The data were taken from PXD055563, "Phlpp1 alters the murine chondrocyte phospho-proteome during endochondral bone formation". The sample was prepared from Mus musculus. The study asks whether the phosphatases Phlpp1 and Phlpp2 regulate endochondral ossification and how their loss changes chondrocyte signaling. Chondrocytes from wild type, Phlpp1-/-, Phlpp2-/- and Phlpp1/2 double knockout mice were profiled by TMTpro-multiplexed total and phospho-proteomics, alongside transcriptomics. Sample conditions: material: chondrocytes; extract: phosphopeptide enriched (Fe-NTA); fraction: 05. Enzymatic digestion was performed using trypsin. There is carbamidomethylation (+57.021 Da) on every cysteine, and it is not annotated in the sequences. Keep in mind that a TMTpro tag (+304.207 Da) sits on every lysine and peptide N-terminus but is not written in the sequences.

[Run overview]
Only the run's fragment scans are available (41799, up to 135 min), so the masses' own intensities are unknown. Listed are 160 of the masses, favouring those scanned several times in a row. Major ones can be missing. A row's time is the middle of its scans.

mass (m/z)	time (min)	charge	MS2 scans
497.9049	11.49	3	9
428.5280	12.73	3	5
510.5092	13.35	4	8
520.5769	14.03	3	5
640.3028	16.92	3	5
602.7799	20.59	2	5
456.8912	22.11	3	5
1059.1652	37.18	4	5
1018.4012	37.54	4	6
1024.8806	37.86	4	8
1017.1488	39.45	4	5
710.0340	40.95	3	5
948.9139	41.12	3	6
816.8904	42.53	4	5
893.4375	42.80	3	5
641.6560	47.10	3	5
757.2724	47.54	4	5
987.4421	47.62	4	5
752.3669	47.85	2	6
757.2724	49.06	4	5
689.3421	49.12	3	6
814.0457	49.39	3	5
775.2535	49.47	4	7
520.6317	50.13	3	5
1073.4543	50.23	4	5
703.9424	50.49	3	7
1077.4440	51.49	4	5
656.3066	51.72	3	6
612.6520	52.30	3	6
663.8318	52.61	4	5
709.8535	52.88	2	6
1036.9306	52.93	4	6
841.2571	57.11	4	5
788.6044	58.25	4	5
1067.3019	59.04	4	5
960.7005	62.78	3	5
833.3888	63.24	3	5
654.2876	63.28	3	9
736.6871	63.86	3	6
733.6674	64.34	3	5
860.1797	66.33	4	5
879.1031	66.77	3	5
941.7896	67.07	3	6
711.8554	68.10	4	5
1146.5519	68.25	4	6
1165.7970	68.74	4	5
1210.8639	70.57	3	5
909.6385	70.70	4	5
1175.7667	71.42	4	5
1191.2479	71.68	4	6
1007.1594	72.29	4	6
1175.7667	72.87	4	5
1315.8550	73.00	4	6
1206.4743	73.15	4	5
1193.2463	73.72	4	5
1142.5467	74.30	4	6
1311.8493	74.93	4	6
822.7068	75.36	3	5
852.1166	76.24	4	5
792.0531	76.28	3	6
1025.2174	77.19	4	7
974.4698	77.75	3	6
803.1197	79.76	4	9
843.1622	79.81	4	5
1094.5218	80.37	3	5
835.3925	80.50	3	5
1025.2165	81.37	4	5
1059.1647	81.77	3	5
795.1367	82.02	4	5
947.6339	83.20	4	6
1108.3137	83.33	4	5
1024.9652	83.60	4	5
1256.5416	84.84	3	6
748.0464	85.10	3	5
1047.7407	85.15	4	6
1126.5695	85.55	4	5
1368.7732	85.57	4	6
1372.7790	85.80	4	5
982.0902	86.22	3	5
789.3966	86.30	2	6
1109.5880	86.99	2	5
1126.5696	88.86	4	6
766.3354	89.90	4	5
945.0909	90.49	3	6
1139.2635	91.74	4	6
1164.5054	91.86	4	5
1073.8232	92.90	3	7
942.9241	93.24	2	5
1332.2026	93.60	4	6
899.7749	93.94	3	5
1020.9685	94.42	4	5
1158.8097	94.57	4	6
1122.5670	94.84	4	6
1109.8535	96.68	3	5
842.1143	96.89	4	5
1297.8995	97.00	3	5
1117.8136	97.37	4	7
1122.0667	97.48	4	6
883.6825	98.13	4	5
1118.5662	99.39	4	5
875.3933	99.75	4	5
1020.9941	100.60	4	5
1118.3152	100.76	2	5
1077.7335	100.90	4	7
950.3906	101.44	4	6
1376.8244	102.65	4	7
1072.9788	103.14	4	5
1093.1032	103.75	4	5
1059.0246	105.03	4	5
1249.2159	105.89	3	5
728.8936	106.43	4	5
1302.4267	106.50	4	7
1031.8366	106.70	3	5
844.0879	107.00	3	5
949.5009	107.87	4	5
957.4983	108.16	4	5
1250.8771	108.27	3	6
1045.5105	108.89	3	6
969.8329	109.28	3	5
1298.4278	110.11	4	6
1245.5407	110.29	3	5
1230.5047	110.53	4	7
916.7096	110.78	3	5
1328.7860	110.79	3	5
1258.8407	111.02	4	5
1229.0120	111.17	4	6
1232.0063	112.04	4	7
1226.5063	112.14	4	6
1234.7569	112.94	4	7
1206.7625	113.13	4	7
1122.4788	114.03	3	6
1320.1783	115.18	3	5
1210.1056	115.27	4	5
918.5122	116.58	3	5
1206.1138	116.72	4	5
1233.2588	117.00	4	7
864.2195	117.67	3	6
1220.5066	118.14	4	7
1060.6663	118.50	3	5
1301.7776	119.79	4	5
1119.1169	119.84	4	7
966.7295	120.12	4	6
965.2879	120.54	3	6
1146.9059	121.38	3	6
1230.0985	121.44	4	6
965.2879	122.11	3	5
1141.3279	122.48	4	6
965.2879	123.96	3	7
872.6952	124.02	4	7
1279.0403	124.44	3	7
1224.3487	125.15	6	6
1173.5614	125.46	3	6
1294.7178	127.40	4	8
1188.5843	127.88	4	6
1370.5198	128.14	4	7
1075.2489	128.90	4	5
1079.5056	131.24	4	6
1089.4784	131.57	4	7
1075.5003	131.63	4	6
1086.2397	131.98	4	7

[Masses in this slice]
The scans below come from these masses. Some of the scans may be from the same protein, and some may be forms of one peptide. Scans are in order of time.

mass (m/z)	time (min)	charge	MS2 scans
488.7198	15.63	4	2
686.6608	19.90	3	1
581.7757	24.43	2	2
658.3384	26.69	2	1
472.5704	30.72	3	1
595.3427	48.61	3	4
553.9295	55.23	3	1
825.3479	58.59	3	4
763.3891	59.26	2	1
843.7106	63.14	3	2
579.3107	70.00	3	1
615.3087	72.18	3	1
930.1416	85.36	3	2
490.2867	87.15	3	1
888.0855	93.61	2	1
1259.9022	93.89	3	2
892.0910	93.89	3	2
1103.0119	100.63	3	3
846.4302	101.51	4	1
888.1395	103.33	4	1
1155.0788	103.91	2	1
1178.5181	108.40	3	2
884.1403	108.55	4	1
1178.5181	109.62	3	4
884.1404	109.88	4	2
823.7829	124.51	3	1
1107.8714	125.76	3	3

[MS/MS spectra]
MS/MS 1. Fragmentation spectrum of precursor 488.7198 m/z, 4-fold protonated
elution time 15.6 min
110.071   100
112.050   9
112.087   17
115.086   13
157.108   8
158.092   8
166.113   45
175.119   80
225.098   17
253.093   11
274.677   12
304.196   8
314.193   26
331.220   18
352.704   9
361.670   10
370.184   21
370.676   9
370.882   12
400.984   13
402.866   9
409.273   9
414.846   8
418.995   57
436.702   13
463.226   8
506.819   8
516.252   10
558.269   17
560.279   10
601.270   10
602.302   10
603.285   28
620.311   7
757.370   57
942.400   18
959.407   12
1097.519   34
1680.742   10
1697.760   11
Interpreted peaks: 110.07 (immonium H); 112.09 (immonium R-NH3); 157.11 (y1-H2O); 158.09 (y1-NH3); 166.11 (y2^2); 175.12 (y1); 225.10 (internal HS); 253.09 (internal DH); 274.68 (b2^2); 314.19 (y2-NH3); 331.22 (y2); 352.70 (b4-H3PO4^2); 370.18 (y6-H2O^2); 370.68 (y6-NH3^2); 436.70 (y7^2); 516.25 (y4-NH3); 602.30 (y5-H2O); 603.29 (y5-NH3); 620.31 (y5); 757.37 (y6); 1097.52 (b7-H3PO4)
Peptide candidates:
  SRSS[+79.9663]YDDHSSDRR (prob. 0.45)
  SRS[+79.9663]SYDDHSSDRR (prob. 0.45)

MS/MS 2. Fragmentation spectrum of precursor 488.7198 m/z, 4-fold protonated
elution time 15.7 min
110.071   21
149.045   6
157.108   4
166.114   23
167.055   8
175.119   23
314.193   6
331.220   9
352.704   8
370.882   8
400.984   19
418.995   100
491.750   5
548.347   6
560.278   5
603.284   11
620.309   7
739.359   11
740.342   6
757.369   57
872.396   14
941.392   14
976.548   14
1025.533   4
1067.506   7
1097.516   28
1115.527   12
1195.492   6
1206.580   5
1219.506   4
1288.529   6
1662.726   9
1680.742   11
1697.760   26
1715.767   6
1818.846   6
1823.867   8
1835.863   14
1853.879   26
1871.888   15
Interpreted peaks: 110.07 (immonium H); 157.11 (y1-H2O); 166.11 (y2^2); 175.12 (y1); 314.19 (y2-NH3); 331.22 (y2); 352.70 (b4-H3PO4^2); 491.75 (b6-H3PO4^2); 548.35 (b2); 603.28 (y5-NH3); 620.31 (y5); 739.36 (y6-H2O); 740.34 (y6-NH3); 757.37 (y6); 872.40 (y7); 1097.52 (b7-H3PO4); 1195.49 (b7); 1219.51 (y10-H3PO4)
Peptide candidates:
  SRSS[+79.9663]YDDHSSDRR (prob. 0.75)
  SRS[+79.9663]SYDDHSSDRR (prob. 0.20)

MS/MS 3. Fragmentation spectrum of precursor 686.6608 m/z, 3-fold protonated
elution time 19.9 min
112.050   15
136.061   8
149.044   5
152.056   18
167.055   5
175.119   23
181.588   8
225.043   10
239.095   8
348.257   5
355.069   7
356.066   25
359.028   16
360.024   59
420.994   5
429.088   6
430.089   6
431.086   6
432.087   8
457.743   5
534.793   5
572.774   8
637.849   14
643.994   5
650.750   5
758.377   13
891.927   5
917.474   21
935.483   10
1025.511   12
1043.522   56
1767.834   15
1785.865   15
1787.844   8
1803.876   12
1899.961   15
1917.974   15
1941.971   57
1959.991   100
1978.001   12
Interpreted peaks: 175.12 (y1); 457.74 (y8^2); 758.38 (y7); 917.47 (b6-H3PO4); 1025.51 (y9-H2O); 1043.52 (y9); 1785.87 (b14-H3PO4)
Peptide candidates:
  QGRS[+79.9663]SDERPVSGQDR (prob. 0.55)
  QGRSS[+79.9663]DERPVSGQDR (prob. 0.35)

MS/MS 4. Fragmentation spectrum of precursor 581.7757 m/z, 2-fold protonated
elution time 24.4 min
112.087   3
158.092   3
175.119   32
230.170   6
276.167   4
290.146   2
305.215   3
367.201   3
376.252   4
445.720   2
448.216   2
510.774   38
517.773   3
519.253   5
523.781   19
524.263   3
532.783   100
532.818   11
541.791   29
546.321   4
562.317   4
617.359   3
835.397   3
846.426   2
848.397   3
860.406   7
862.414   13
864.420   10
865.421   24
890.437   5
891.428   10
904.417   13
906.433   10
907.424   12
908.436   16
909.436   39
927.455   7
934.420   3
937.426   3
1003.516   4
Interpreted peaks: 112.09 (immonium R-NH3); 158.09 (y1-NH3); 175.12 (y1); 290.15 (y2); 305.22 (intact tag); 376.25 (b1); 448.22 (y4); 519.25 (y5); 532.78 (precursor-H3PO4^2); 546.32 (b3-H3PO4); 617.36 (b4-H3PO4)
Peptide candidates:
  ATS[+79.9663]AASDR (prob. 0.70)
  AT[+79.9663]SAASDR (prob. 0.25)

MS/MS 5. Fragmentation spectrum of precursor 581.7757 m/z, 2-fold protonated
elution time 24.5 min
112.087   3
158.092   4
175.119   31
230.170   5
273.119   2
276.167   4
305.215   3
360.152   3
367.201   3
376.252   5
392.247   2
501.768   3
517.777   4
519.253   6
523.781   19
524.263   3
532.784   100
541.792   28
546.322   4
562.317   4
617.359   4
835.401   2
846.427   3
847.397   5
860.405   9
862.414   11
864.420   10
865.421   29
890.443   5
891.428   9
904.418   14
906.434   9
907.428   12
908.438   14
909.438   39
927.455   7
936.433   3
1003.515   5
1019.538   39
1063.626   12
Interpreted peaks: 112.09 (immonium R-NH3); 158.09 (y1-NH3); 175.12 (y1); 273.12 (y2-NH3); 305.22 (intact tag); 360.15 (y3-NH3); 376.25 (b1); 519.25 (y5); 532.78 (precursor-H3PO4^2); 546.32 (b3-H3PO4); 617.36 (b4-H3PO4); 890.44 (b7-H3PO4)
Peptide candidates:
  ATS[+79.9663]AASDR (prob. 0.75)
  AT[+79.9663]SAASDR (prob. 0.25)

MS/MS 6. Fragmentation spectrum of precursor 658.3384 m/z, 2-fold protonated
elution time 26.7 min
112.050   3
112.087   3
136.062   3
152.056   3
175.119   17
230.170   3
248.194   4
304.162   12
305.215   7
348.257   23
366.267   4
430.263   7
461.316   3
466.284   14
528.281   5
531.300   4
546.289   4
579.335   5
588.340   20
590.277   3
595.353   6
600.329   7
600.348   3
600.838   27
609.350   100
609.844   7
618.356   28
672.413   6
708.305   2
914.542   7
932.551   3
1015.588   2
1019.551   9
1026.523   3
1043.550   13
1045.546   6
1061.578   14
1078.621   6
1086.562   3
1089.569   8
Interpreted peaks: 112.09 (immonium R-NH3); 175.12 (y1); 304.16 (y2); 305.22 (intact tag); 461.32 (b1); 528.28 (y4-H2O); 546.29 (y4); 609.35 (precursor-H3PO4^2); 672.41 (b3-H3PO4); 914.54 (b5-H3PO4)
Peptide candidates:
  RQT[+79.9663]IEER (prob. 0.99)

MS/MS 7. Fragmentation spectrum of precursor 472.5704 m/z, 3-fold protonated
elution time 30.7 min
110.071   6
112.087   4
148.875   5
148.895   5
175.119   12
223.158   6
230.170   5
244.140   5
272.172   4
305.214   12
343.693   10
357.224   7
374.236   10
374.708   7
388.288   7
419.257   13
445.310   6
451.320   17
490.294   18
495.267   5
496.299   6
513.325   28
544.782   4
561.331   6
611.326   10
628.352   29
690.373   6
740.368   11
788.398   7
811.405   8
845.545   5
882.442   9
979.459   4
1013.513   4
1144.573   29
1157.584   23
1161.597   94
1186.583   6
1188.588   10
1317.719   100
Interpreted peaks: 112.09 (immonium R-NH3); 175.12 (y1); 244.14 (y2-H3PO4); 305.21 (intact tag); 357.22 (y3-H3PO4); 419.26 (b1); 490.29 (b2); 513.33 (y4-H3PO4); 561.33 (b3); 628.35 (y5-H3PO4); 690.37 (b4)
Peptide candidates:
  NAAEDRIS[+79.9663]R (prob. 0.99)

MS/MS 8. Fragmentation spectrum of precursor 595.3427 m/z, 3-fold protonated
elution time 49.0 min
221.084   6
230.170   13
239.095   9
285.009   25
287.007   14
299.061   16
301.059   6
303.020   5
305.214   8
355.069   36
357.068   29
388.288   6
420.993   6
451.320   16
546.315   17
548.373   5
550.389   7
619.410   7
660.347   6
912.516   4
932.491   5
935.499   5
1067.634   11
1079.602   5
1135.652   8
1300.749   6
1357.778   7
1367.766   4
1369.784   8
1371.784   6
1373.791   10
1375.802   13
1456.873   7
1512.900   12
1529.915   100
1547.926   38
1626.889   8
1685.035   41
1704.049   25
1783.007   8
Interpreted peaks: 305.21 (intact tag); 451.32 (y1); 550.39 (y2); 619.41 (y3-H3PO4); 1067.63 (b4)
Peptide candidates:
  KQSDS[+79.9663]VK (prob. 0.90)

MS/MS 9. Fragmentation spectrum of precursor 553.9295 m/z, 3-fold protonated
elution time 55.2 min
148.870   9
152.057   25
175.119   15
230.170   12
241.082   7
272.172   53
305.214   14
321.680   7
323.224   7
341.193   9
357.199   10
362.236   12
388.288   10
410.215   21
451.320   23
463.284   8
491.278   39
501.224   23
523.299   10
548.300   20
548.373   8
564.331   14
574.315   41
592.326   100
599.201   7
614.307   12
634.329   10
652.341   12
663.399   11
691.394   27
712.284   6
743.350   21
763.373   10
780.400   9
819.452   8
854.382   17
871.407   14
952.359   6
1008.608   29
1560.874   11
Interpreted peaks: 175.12 (y1); 272.17 (y2); 305.21 (intact tag); 341.19 (y3-H3PO4); 362.24 (b1); 463.28 (a2); 491.28 (b2); 501.22 (y4-H3PO4); 564.33 (a3); 574.32 (b3-H2O); 592.33 (b3); 599.20 (y4); 614.31 (y5-H3PO4); 663.40 (a4); 691.39 (b4); 712.28 (y5); 743.35 (y6-H3PO4); 819.45 (b5); 871.41 (y7-H3PO4); 952.36 (y7-NH3)
Peptide candidates:
  GETVQEICS[+79.9663]PR (prob. 0.99)

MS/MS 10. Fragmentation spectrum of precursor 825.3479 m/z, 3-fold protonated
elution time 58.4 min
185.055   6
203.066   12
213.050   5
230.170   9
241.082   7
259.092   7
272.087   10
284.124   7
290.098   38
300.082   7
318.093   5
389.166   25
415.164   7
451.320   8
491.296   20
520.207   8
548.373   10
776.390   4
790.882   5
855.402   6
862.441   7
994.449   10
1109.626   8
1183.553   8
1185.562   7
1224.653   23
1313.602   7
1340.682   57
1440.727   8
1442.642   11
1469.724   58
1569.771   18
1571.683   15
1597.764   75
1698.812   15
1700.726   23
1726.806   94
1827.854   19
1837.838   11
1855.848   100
Interpreted peaks: 203.07 (y2-H2O); 290.10 (y3-H3PO4); 389.17 (y4-H3PO4); 491.30 (b3^2); 520.21 (y5-H3PO4); 790.88 (b8-H2O^2); 855.40 (b9-H2O^2); 994.45 (b11^2); 1340.68 (b6); 1469.72 (b7)
Peptide candidates:
  KEDEDDEEEEMVS[+79.9663]DS (prob. 0.80)
  KEDEDDEEEEMVSDS[+79.9663] (prob. 0.10)

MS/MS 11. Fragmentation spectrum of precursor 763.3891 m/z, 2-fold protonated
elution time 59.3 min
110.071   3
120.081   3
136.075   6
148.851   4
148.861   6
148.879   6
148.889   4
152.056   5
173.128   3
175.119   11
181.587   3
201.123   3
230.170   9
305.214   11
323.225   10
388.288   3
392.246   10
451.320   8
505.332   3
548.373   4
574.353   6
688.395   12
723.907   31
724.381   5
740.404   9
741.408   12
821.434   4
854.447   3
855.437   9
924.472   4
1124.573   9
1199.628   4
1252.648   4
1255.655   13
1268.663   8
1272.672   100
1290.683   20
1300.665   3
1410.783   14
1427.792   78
Interpreted peaks: 175.12 (y1); 305.21 (intact tag); 392.25 (b1); 505.33 (b2); 574.35 (b3-H3PO4); 688.40 (b4-H3PO4); 740.40 (y7); 854.45 (y8)
Peptide candidates:
  SIS[+79.9663]NPPGSNLR (prob. 0.85)

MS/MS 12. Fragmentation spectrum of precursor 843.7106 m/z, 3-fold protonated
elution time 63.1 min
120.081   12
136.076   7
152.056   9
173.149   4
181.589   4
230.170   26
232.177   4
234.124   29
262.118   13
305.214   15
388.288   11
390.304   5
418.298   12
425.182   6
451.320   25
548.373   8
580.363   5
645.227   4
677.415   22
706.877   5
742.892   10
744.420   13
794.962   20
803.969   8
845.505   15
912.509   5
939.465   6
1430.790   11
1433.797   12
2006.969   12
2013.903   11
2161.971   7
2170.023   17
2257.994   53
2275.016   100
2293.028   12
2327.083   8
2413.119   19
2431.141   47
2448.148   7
Interpreted peaks: no assignments
Peptide candidates: no reliable match

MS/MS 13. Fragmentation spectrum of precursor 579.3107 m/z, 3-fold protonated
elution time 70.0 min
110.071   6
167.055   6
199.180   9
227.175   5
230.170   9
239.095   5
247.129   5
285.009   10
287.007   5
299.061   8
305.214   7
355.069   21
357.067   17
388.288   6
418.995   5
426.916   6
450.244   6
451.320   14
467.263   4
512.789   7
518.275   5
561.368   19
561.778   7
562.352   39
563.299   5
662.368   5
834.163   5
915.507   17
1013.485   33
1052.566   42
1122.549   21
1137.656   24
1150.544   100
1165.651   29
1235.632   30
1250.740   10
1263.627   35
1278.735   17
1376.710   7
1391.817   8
Interpreted peaks: 110.07 (immonium H); 199.18 (internal LI-CO); 227.18 (internal LI); 247.13 (y2); 305.21 (intact tag); 915.51 (b5-H3PO4); 1013.49 (b5); 1052.57 (b6-H3PO4); 1122.55 (a6); 1150.54 (b6); 1165.65 (b7-H3PO4); 1235.63 (a7); 1263.63 (b7); 1278.74 (b8-H3PO4); 1376.71 (b8); 1391.82 (b9-H3PO4)
Peptide candidates:
  RRS[+79.9663]NDHLILID (prob. 0.99)

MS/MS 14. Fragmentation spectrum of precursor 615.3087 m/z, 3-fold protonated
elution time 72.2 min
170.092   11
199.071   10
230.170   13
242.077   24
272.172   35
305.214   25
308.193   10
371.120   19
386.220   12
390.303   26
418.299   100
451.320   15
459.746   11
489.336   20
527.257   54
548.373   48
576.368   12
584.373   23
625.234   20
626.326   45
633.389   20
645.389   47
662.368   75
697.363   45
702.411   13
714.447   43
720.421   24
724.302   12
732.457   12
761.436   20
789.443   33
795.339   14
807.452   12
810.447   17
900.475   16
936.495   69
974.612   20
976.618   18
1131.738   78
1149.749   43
Interpreted peaks: 272.17 (y2); 305.21 (intact tag); 390.30 (a1); 418.30 (b1); 489.34 (b2); 527.26 (y5-H3PO4); 548.37 (a3); 576.37 (b3); 625.23 (y5); 626.33 (y6-H3PO4); 633.39 (b4); 697.36 (y7-H3PO4); 702.41 (b5-H2O); 720.42 (b5); 724.30 (y6); 789.44 (b6-H2O); 795.34 (y7); 807.45 (b6); 810.45 (y8-H3PO4); 936.50 (b7)
Peptide candidates:
  LASGSSELAVGES[+79.9663]PR (prob. 0.99)

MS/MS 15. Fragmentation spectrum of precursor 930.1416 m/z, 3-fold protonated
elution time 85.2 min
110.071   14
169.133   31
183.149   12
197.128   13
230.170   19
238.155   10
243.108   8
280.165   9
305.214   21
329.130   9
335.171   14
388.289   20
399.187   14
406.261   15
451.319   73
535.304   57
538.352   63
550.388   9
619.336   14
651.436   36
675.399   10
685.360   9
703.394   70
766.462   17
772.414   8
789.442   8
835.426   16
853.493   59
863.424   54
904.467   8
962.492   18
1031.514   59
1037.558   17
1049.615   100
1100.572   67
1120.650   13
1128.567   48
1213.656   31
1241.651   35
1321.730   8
Interpreted peaks: 169.13 (internal PV-CO); 197.13 (internal PV); 243.11 (internal QN); 305.21 (intact tag); 329.13 (internal PAC); 399.19 (internal PVSD); 406.26 (b1); 451.32 (y1); 535.30 (b2); 538.35 (y2); 651.44 (y3); 675.40 (a4); 703.39 (b4); 766.46 (y4); 835.43 (a5); 853.49 (y5); 863.42 (b5); 962.49 (b6); 1031.51 (b7-H3PO4); 1049.62 (y7); 1120.65 (y8); 1128.57 (b8-H3PO4); 1241.65 (b9-H3PO4); 1321.73 (y10)
Peptide candidates:
  TEPACVS[+79.9663]PIQNSAPVSDLSK (prob. 0.99)

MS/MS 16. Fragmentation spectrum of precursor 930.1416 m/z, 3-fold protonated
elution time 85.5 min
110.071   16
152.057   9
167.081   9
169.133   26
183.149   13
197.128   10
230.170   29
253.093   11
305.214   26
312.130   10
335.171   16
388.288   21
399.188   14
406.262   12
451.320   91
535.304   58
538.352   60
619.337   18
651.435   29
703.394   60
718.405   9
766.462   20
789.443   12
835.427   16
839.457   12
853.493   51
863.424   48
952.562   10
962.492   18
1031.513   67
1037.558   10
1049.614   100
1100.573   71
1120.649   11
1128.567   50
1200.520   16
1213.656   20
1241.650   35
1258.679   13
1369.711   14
Same precursor as scan 15 and at about the same time. The peaks in common include scan 15's b6, y1, y2, y3, y4, y5, y7 and y8.
Interpreted peaks: 169.13 (internal PV-CO); 197.13 (internal PV); 305.21 (intact tag); 399.19 (internal PVSD); 406.26 (b1); 451.32 (y1); 535.30 (b2); 538.35 (y2); 651.44 (y3); 703.39 (b4); 766.46 (y4); 835.43 (a5); 853.49 (y5); 863.42 (b5); 952.56 (y6); 962.49 (b6); 1031.51 (b7-H3PO4); 1049.61 (y7); 1120.65 (y8); 1128.57 (b8-H3PO4); 1241.65 (b9-H3PO4); 1369.71 (b10-H3PO4)
Peptide candidates:
  TEPACVS[+79.9663]PIQNSAPVSDLSK (prob. 0.99)

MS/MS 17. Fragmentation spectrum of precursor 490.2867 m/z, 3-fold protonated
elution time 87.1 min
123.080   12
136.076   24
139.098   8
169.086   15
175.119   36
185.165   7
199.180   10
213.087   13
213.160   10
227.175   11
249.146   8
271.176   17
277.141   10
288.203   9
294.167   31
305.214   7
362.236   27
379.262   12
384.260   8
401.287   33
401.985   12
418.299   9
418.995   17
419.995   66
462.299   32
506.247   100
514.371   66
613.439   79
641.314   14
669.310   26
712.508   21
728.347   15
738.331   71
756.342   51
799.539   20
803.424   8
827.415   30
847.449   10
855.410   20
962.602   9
Interpreted peaks: 175.12 (y1); 271.18 (y2-NH3); 288.20 (y2); 305.21 (intact tag); 384.26 (y3-NH3); 401.29 (y3); 418.30 (b1); 514.37 (y4); 613.44 (y5)
Peptide candidates:
  LT[+79.9663]QEVLLLR (prob. 0.99)

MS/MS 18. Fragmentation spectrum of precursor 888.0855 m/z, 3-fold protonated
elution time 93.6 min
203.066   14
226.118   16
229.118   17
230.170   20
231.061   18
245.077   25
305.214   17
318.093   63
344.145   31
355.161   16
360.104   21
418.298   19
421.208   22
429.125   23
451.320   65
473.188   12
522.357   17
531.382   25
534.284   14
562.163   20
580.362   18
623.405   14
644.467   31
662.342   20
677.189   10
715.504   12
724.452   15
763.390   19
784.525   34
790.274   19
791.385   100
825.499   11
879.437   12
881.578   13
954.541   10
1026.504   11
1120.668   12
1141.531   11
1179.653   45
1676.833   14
Interpreted peaks: 305.21 (intact tag); 355.16 (internal QEP); 360.10 (internal DDE); 421.21 (internal EPPP); 451.32 (y1); 534.28 (b2); 580.36 (y2); 662.34 (b3); 763.39 (a4); 791.39 (b4); 879.44 (y5-H3PO4); 1026.50 (y6-H3PO4); 1141.53 (y7-H3PO4); 1676.83 (y12-H3PO4)
Peptide candidates:
  NDQEPPPEVLDFS[+79.9663]DDEK (prob. 0.99)

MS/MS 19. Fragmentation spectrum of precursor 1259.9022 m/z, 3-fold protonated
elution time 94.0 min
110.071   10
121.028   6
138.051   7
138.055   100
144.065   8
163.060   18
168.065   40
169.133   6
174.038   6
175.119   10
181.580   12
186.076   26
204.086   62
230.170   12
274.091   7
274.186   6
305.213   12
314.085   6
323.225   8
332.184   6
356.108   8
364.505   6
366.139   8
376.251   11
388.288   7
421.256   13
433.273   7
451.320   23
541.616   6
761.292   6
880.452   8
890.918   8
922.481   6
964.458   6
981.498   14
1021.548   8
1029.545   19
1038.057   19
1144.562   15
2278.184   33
Interpreted peaks: 138.06 (HexNAc fragment oxonium); 144.07 (HexNAc fragment oxonium); 168.07 (HexNAc-2H2O oxonium); 175.12 (y1); 186.08 (HexNAc-H2O oxonium); 204.09 (HexNAc oxonium); 274.19 (y2); 305.21 (intact tag); 366.14 (HexHexNAc oxonium); 376.25 (b1); 421.26 (y3); 880.45 (y8); 981.50 (y9); 1038.06 (Y0^2); 1144.56 (y10); 2278.18 (Y1)
Peptide candidates:
  ALN[+1702.5813]GSALYTGSSLDFVR (prob. 0.90)

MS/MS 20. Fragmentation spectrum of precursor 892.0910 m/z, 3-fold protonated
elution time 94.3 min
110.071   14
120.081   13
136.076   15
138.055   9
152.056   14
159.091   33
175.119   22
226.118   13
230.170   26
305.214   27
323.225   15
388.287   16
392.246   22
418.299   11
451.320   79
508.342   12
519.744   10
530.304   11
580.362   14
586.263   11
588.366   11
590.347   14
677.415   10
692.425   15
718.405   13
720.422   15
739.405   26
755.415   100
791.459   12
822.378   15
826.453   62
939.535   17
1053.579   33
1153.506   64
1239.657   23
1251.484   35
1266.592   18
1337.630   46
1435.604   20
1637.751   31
Interpreted peaks: 136.08 (immonium Y); 159.09 (immonium W); 175.12 (y1); 226.12 (internal PQ); 305.21 (intact tag); 519.74 (b6-H3PO4^2); 530.30 (y5); 739.41 (b3); 755.42 (y7); 826.45 (y8); 939.54 (y9); 1053.58 (y10); 1153.51 (b7-H3PO4); 1239.66 (y11); 1251.48 (b7); 1266.59 (b8-H3PO4); 1337.63 (b9-H3PO4); 1435.60 (b9); 1637.75 (b11-H3PO4)
Peptide candidates:
  RYDS[+79.9663]DDDLAWNIAPQGLQGR (prob. 0.99)

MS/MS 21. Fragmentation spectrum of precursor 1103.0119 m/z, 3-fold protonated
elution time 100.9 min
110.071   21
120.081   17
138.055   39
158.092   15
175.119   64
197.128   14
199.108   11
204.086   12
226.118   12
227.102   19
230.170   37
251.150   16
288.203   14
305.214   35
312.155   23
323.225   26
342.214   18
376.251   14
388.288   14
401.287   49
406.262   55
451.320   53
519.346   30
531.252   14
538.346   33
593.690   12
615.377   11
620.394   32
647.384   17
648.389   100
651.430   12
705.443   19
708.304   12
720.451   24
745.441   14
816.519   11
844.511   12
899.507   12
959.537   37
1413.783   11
Interpreted peaks: no assignments
Peptide candidates: unknown

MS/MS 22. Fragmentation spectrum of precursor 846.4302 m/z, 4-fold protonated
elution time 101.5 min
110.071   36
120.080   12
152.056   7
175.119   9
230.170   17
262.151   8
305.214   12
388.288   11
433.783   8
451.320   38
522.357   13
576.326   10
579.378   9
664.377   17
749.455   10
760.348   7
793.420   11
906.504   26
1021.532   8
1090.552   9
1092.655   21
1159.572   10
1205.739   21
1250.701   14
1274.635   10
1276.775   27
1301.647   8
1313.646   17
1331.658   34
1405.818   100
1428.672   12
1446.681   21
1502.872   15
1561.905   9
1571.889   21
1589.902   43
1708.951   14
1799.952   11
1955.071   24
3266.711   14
Interpreted peaks: 110.07 (immonium H); 120.08 (immonium F); 175.12 (y1); 262.15 (y2); 305.21 (intact tag); 433.78 (b2^2); 576.33 (b10^3); 664.38 (y6); 793.42 (y7); 906.50 (y8); 1021.53 (y9); 1090.55 (y10-H3PO4); 1092.66 (b4); 1205.74 (b5); 1274.64 (y12-H3PO4); 1276.78 (b6); 1331.66 (y13-H3PO4); 1405.82 (b7); 1502.87 (b8); 1561.91 (a9); 1571.89 (b9-H2O); 1589.90 (b9); 1708.95 (b10-H2O)
Peptide candidates:
  EKPELAEPSHLNGPSS[+79.9663]DLEAAFLSR (prob. 0.75)
  EKPELAEPSHLNGPS[+79.9663]SDLEAAFLSR (prob. 0.15)

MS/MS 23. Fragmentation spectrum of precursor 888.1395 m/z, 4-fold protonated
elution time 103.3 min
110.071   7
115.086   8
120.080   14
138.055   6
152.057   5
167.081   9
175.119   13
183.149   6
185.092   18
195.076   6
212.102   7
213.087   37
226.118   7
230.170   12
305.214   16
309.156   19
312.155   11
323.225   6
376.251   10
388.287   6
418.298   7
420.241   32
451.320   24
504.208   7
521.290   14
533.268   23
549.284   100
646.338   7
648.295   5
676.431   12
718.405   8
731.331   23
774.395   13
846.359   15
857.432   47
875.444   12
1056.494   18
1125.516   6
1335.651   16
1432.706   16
Interpreted peaks: 120.08 (immonium F); 167.08 (internal PS-H2O); 175.12 (y1); 185.09 (internal PS); 213.09 (internal PD); 226.12 (internal PQ); 305.21 (intact tag); 312.16 (internal VPD); 420.24 (b1); 504.21 (internal PSFGD); 521.29 (a2); 533.27 (y4); 549.28 (b2); 646.34 (b3); 648.30 (y5); 731.33 (y6-CH4SO); 774.40 (b4); 846.36 (y7-CH4SO); 857.43 (b5-H2O); 875.44 (b5); 1056.49 (y9-CH4SO)
Peptide candidates:
  DEPQTVPDVPSFGDS[+79.9663]PPLS[+79.9663]PIDM[+15.9949]DTQER (prob. 0.60)
  DEPQTVPDVPS[+79.9663]FGDSPPLS[+79.9663]PIDM[+15.9949]DTQER (prob. 0.15)
  DEPQTVPDVPS[+79.9663]FGDS[+79.9663]PPLSPIDM[+15.9949]DTQER (prob. 0.10)

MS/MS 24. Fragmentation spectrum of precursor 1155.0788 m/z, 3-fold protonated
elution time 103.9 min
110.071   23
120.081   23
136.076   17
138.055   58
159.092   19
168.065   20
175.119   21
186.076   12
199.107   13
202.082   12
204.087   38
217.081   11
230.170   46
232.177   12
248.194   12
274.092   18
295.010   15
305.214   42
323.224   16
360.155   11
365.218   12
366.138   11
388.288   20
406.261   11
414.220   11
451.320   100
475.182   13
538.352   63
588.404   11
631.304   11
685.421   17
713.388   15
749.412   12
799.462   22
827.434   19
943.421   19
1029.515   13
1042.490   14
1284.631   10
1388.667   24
Interpreted peaks: no assignments
Peptide candidates: none found

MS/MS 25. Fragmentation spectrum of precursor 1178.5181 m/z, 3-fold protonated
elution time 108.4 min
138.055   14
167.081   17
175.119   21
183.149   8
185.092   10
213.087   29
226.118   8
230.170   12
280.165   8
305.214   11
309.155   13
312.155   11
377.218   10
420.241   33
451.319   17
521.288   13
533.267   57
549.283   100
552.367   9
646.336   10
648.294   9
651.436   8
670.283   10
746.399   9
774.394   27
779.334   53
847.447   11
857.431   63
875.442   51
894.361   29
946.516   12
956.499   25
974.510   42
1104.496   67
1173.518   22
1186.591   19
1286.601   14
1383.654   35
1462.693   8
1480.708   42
Interpreted peaks: 167.08 (internal PS-H2O); 175.12 (y1); 185.09 (internal PS); 213.09 (internal PD); 226.12 (internal PQ); 305.21 (intact tag); 312.16 (internal VPD); 420.24 (b1); 521.29 (a2); 533.27 (y4); 549.28 (b2); 646.34 (b3); 648.29 (y5); 746.40 (a4); 774.39 (b4); 779.33 (y6); 847.45 (a5); 857.43 (b5-H2O); 875.44 (b5); 894.36 (y7); 946.52 (a6); 956.50 (b6-H2O); 974.51 (b6); 1104.50 (y9); 1173.52 (y10-H3PO4); 1186.59 (b8); 1286.60 (y11-H3PO4); 1383.65 (y12-H3PO4); 1480.71 (y13-H3PO4)
Peptide candidates:
  DEPQTVPDVPSFGDS[+79.9663]PPLS[+79.9663]PIDMDTQER (prob. 0.80)
  DEPQTVPDVPS[+79.9663]FGDSPPLS[+79.9663]PIDMDTQER (prob. 0.20)

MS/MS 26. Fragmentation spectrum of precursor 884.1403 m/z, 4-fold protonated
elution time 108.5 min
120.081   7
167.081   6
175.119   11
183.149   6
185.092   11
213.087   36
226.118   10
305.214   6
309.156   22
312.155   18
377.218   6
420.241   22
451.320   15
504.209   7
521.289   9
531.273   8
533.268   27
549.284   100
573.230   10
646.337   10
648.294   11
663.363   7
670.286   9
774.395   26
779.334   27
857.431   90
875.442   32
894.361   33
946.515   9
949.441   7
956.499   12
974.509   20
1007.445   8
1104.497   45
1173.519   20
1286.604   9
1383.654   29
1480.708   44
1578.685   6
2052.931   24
Interpreted peaks: 120.08 (immonium F); 167.08 (internal PS-H2O); 175.12 (y1); 185.09 (internal PS); 213.09 (internal PD); 226.12 (internal PQ); 305.21 (intact tag); 312.16 (internal VPD); 420.24 (b1); 504.21 (internal PSFGD); 521.29 (a2); 531.27 (b2-H2O); 533.27 (y4); 549.28 (b2); 646.34 (b3); 648.29 (y5); 774.40 (b4); 779.33 (y6); 857.43 (b5-H2O); 875.44 (b5); 894.36 (y7); 946.52 (a6); 956.50 (b6-H2O); 974.51 (b6); 1007.45 (y8); 1104.50 (y9); 1173.52 (y10-H3PO4); 1286.60 (y11-H3PO4); 1383.65 (y12-H3PO4); 1480.71 (y13-H3PO4); 1578.69 (y13)
Peptide candidates:
  DEPQTVPDVPSFGDS[+79.9663]PPLS[+79.9663]PIDMDTQER (prob. 0.70)
  DEPQTVPDVPS[+79.9663]FGDSPPLS[+79.9663]PIDMDTQER (prob. 0.25)

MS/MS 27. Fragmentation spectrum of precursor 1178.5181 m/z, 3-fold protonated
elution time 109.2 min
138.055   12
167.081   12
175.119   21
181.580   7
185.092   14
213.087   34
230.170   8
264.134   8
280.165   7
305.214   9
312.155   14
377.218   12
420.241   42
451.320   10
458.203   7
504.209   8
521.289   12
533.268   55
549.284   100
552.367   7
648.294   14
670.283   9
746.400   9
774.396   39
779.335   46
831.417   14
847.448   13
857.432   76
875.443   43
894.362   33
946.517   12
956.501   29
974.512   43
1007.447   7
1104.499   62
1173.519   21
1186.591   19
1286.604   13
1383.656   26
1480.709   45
Interpreted peaks: 167.08 (internal PS-H2O); 175.12 (y1); 185.09 (internal PS); 213.09 (internal PD); 305.21 (intact tag); 312.16 (internal VPD); 420.24 (b1); 504.21 (internal PSFGD); 521.29 (a2); 533.27 (y4); 549.28 (b2); 648.29 (y5); 746.40 (a4); 774.40 (b4); 779.34 (y6); 847.45 (a5); 857.43 (b5-H2O); 875.44 (b5); 894.36 (y7); 946.52 (a6); 956.50 (b6-H2O); 974.51 (b6); 1007.45 (y8); 1104.50 (y9); 1173.52 (y10-H3PO4); 1186.59 (b8); 1286.60 (y11-H3PO4); 1383.66 (y12-H3PO4); 1480.71 (y13-H3PO4)
Peptide candidates:
  DEPQTVPDVPSFGDS[+79.9663]PPLS[+79.9663]PIDMDTQER (prob. 0.80)
  DEPQTVPDVPS[+79.9663]FGDSPPLS[+79.9663]PIDMDTQER (prob. 0.20)

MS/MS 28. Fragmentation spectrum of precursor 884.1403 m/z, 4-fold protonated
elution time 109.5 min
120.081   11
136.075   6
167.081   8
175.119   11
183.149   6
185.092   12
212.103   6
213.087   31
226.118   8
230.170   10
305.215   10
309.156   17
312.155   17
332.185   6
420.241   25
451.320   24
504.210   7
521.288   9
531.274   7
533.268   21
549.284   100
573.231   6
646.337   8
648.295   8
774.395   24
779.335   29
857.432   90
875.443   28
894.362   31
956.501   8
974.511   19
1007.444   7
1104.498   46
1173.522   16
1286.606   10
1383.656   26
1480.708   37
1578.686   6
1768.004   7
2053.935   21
Interpreted peaks: 120.08 (immonium F); 167.08 (internal PS-H2O); 175.12 (y1); 185.09 (internal PS); 213.09 (internal PD); 226.12 (internal PQ); 305.22 (intact tag); 312.16 (internal VPD); 420.24 (b1); 504.21 (internal PSFGD); 521.29 (a2); 531.27 (b2-H2O); 533.27 (y4); 549.28 (b2); 646.34 (b3); 648.30 (y5); 774.40 (b4); 779.34 (y6); 857.43 (b5-H2O); 875.44 (b5); 894.36 (y7); 956.50 (b6-H2O); 974.51 (b6); 1007.44 (y8); 1104.50 (y9); 1173.52 (y10-H3PO4); 1286.61 (y11-H3PO4); 1383.66 (y12-H3PO4); 1480.71 (y13-H3PO4); 1578.69 (y13)
Peptide candidates:
  DEPQTVPDVPSFGDS[+79.9663]PPLS[+79.9663]PIDMDTQER (prob. 0.70)
  DEPQTVPDVPS[+79.9663]FGDSPPLS[+79.9663]PIDMDTQER (prob. 0.25)

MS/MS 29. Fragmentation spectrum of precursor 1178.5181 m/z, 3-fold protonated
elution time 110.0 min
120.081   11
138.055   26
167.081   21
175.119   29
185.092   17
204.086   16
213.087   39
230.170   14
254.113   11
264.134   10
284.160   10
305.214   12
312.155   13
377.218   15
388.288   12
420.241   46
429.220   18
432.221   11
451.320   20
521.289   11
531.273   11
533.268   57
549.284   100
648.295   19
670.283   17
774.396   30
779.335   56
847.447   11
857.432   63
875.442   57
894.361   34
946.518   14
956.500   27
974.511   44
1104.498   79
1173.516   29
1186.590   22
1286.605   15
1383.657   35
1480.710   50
Interpreted peaks: 120.08 (immonium F); 167.08 (internal PS-H2O); 175.12 (y1); 185.09 (internal PS); 213.09 (internal PD); 284.16 (internal VPS); 305.21 (intact tag); 312.16 (internal VPD); 420.24 (b1); 432.22 (y3); 521.29 (a2); 531.27 (b2-H2O); 533.27 (y4); 549.28 (b2); 648.30 (y5); 774.40 (b4); 779.34 (y6); 847.45 (a5); 857.43 (b5-H2O); 875.44 (b5); 894.36 (y7); 946.52 (a6); 956.50 (b6-H2O); 974.51 (b6); 1104.50 (y9); 1173.52 (y10-H3PO4); 1186.59 (b8); 1286.61 (y11-H3PO4); 1383.66 (y12-H3PO4); 1480.71 (y13-H3PO4)
Peptide candidates:
  DEPQTVPDVPSFGDS[+79.9663]PPLS[+79.9663]PIDMDTQER (prob. 0.80)
  DEPQTVPDVPS[+79.9663]FGDSPPLS[+79.9663]PIDMDTQER (prob. 0.20)

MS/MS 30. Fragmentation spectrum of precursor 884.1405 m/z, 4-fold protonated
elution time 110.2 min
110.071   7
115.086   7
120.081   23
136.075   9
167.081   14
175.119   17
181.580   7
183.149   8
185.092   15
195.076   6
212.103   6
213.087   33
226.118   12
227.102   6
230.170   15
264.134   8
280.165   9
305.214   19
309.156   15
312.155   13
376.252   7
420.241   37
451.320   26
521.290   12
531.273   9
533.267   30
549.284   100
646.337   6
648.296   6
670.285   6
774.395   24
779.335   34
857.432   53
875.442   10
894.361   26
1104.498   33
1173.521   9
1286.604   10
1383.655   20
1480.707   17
Interpreted peaks: 120.08 (immonium F); 167.08 (internal PS-H2O); 175.12 (y1); 185.09 (internal PS); 213.09 (internal PD); 226.12 (internal PQ); 227.10 (internal EP); 305.21 (intact tag); 312.16 (internal VPD); 420.24 (b1); 521.29 (a2); 531.27 (b2-H2O); 533.27 (y4); 549.28 (b2); 646.34 (b3); 648.30 (y5); 774.40 (b4); 779.34 (y6); 857.43 (b5-H2O); 875.44 (b5); 894.36 (y7); 1104.50 (y9); 1173.52 (y10-H3PO4); 1286.60 (y11-H3PO4); 1383.66 (y12-H3PO4); 1480.71 (y13-H3PO4)
Peptide candidates:
  DEPQTVPDVPSFGDS[+79.9663]PPLS[+79.9663]PIDMDTQER (prob. 0.70)
  DEPQTVPDVPS[+79.9663]FGDSPPLS[+79.9663]PIDMDTQER (prob. 0.25)

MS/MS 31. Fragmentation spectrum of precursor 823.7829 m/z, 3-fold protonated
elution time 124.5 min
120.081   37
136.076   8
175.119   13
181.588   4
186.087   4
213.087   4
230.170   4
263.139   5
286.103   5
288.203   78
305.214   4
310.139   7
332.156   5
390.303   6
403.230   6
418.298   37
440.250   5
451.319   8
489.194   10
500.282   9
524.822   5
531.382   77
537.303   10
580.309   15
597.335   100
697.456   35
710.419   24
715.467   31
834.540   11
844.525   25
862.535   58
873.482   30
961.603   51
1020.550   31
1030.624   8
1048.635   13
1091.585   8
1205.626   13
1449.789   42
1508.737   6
Interpreted peaks: 120.08 (immonium F); 136.08 (immonium Y); 175.12 (y1); 186.09 (internal NA); 213.09 (internal PD); 288.20 (y2); 305.21 (intact tag); 310.14 (internal PPD); 390.30 (a1); 403.23 (y3); 418.30 (b1); 500.28 (y4); 531.38 (b2); 580.31 (y5-NH3); 597.34 (y5); 697.46 (b4-H2O); 710.42 (y6); 715.47 (b4); 834.54 (a5); 844.53 (b5-H2O); 862.54 (b5); 873.48 (y7); 961.60 (b6); 1020.55 (y8); 1030.62 (b7-H2O); 1048.64 (b7); 1091.59 (y9); 1205.63 (y10); 1449.79 (b11); 1508.74 (y13)
Peptide candidates:
  LLPSFVSSENAFYLPPDLR (prob. 0.99)

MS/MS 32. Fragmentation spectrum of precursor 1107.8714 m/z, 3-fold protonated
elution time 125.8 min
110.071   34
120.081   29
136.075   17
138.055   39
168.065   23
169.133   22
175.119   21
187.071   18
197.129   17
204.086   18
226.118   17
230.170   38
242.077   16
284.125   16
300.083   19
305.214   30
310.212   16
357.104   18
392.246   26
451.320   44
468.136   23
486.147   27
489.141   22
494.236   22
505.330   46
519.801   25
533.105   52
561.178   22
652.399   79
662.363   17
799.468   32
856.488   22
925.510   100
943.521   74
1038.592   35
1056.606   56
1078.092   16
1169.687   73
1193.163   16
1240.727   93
Interpreted peaks: 110.07 (immonium H); 120.08 (immonium F); 169.13 (internal PV-CO); 187.07 (y2-H2O); 197.13 (internal PV); 226.12 (internal PQ); 305.21 (intact tag); 310.21 (internal PVL); 392.25 (b1); 494.24 (internal PQGPN); 505.33 (b2); 561.18 (y6-H2O); 652.40 (b3); 799.47 (b4); 856.49 (b5); 925.51 (b6-H2O); 943.52 (b6); 1038.59 (b7-H2O); 1056.61 (b7); 1169.69 (b8); 1240.73 (b9)
Peptide candidates:
  SLFFGSILAPVHS[+79.9663]PQGPNPVLAEDSDGEG (prob. 0.70)
  SLFFGSILAPVHSPQGPNPVLAEDS[+79.9663]DGEG (prob. 0.20)

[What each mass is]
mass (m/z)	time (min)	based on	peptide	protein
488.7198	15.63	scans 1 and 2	SRSS[+79.9663]YDDHSSDRR (site uncertain)	Secretory carrier-associated membrane protein (B2M0S2)
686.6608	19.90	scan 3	QGRS[+79.9663]SDERPVSGQDR (site uncertain)	Snip1
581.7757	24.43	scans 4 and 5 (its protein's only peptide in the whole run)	ATS[+79.9663]AASDR (site uncertain)	Arl14ep (rests on one peptide)
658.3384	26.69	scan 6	RQT[+79.9663]IEER	Eif3a
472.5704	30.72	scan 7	NAAEDRIS[+79.9663]R	Eif3a
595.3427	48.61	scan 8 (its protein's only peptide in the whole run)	KQSDS[+79.9663]VK	Serf2 (rests on one peptide)
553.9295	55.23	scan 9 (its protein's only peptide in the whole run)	GETVQEICS[+79.9663]PR	Nup98 (rests on one peptide)
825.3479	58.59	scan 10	KEDEDDEEEEMVS[+79.9663]DS (site uncertain)	Snip1
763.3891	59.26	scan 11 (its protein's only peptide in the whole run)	SIS[+79.9663]NPPGSNLR	Wnk1 (rests on one peptide)
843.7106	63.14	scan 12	unknown	-
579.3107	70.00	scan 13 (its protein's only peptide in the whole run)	RRS[+79.9663]NDHLILID	Mcoln2 (rests on one peptide)
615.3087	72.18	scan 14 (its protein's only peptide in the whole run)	LASGSSELAVGES[+79.9663]PR	Snx7 (rests on one peptide)
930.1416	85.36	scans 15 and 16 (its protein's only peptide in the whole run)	TEPACVS[+79.9663]PIQNSAPVSDLSK	Bnc2 (rests on one peptide)
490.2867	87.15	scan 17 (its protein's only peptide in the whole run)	LT[+79.9663]QEVLLLR	Pde4dip (rests on one peptide)
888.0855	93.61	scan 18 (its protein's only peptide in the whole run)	NDQEPPPEVLDFS[+79.9663]DDEK	Naf1 (rests on one peptide)
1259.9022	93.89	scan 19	ALN[+1702.5813]GSALYTGSSLDFVR	Col6a3
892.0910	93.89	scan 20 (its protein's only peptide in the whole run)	RYDS[+79.9663]DDDLAWNIAPQGLQGR	Integral membrane protein GPR137B (Q8C7F6) (rests on one peptide)
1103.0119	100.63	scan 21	unknown	-
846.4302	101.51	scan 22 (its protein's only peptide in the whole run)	EKPELAEPSHLNGPSS[+79.9663]DLEAAFLSR (site uncertain)	Wnk1 (rests on one peptide)
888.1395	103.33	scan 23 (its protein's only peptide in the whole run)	DEPQTVPDVPSFGDS[+79.9663]PPLS[+79.9663]PIDM[+15.9949]DTQER (site uncertain)	Jund (rests on one peptide)
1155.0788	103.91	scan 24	unknown	-
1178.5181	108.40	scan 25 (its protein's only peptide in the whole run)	DEPQTVPDVPSFGDS[+79.9663]PPLS[+79.9663]PIDMDTQER (site uncertain)	Jund (rests on one peptide)
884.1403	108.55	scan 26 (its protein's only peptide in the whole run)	DEPQTVPDVPSFGDS[+79.9663]PPLS[+79.9663]PIDMDTQER (site uncertain)	Jund (rests on one peptide)
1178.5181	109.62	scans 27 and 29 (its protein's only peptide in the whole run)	DEPQTVPDVPSFGDS[+79.9663]PPLS[+79.9663]PIDMDTQER (site uncertain)	Jund (rests on one peptide)
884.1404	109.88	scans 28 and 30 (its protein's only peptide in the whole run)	DEPQTVPDVPSFGDS[+79.9663]PPLS[+79.9663]PIDMDTQER (site uncertain)	Jund (rests on one peptide)
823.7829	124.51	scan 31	LLPSFVSSENAFYLPPDLR	Col6a3
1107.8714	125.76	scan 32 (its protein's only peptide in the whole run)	SLFFGSILAPVHS[+79.9663]PQGPNPVLAEDSDGEG (site uncertain)	Rad9a (rests on one peptide)

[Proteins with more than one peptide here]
- Scans 3 and 10: 2 peptides of Smad nuclear-interacting protein 1 (Snip1, Q8BIZ6). These scans cover residues 141-155 and 369-383 of its 383 residues.
- Scans 6 and 7: 2 peptides of Eukaryotic translation initiation factor 3 subunit A (Eif3a, P23116). These scans cover residues 572-578 and 1092-1100 of its 1344 residues.
- Scans 11 and 22: 2 peptides of Serine/threonine-protein kinase WNK1 (Wnk1, P83741). These scans cover residues 1992-2016 and 2365-2375 of its 2377 residues.
- Scans 19 and 31: 2 peptides of Collagen alpha-3(VI) chain (Col6a3, E9PWQ3). These scans cover residues 516-532 and 2812-2830 of its 3284 residues.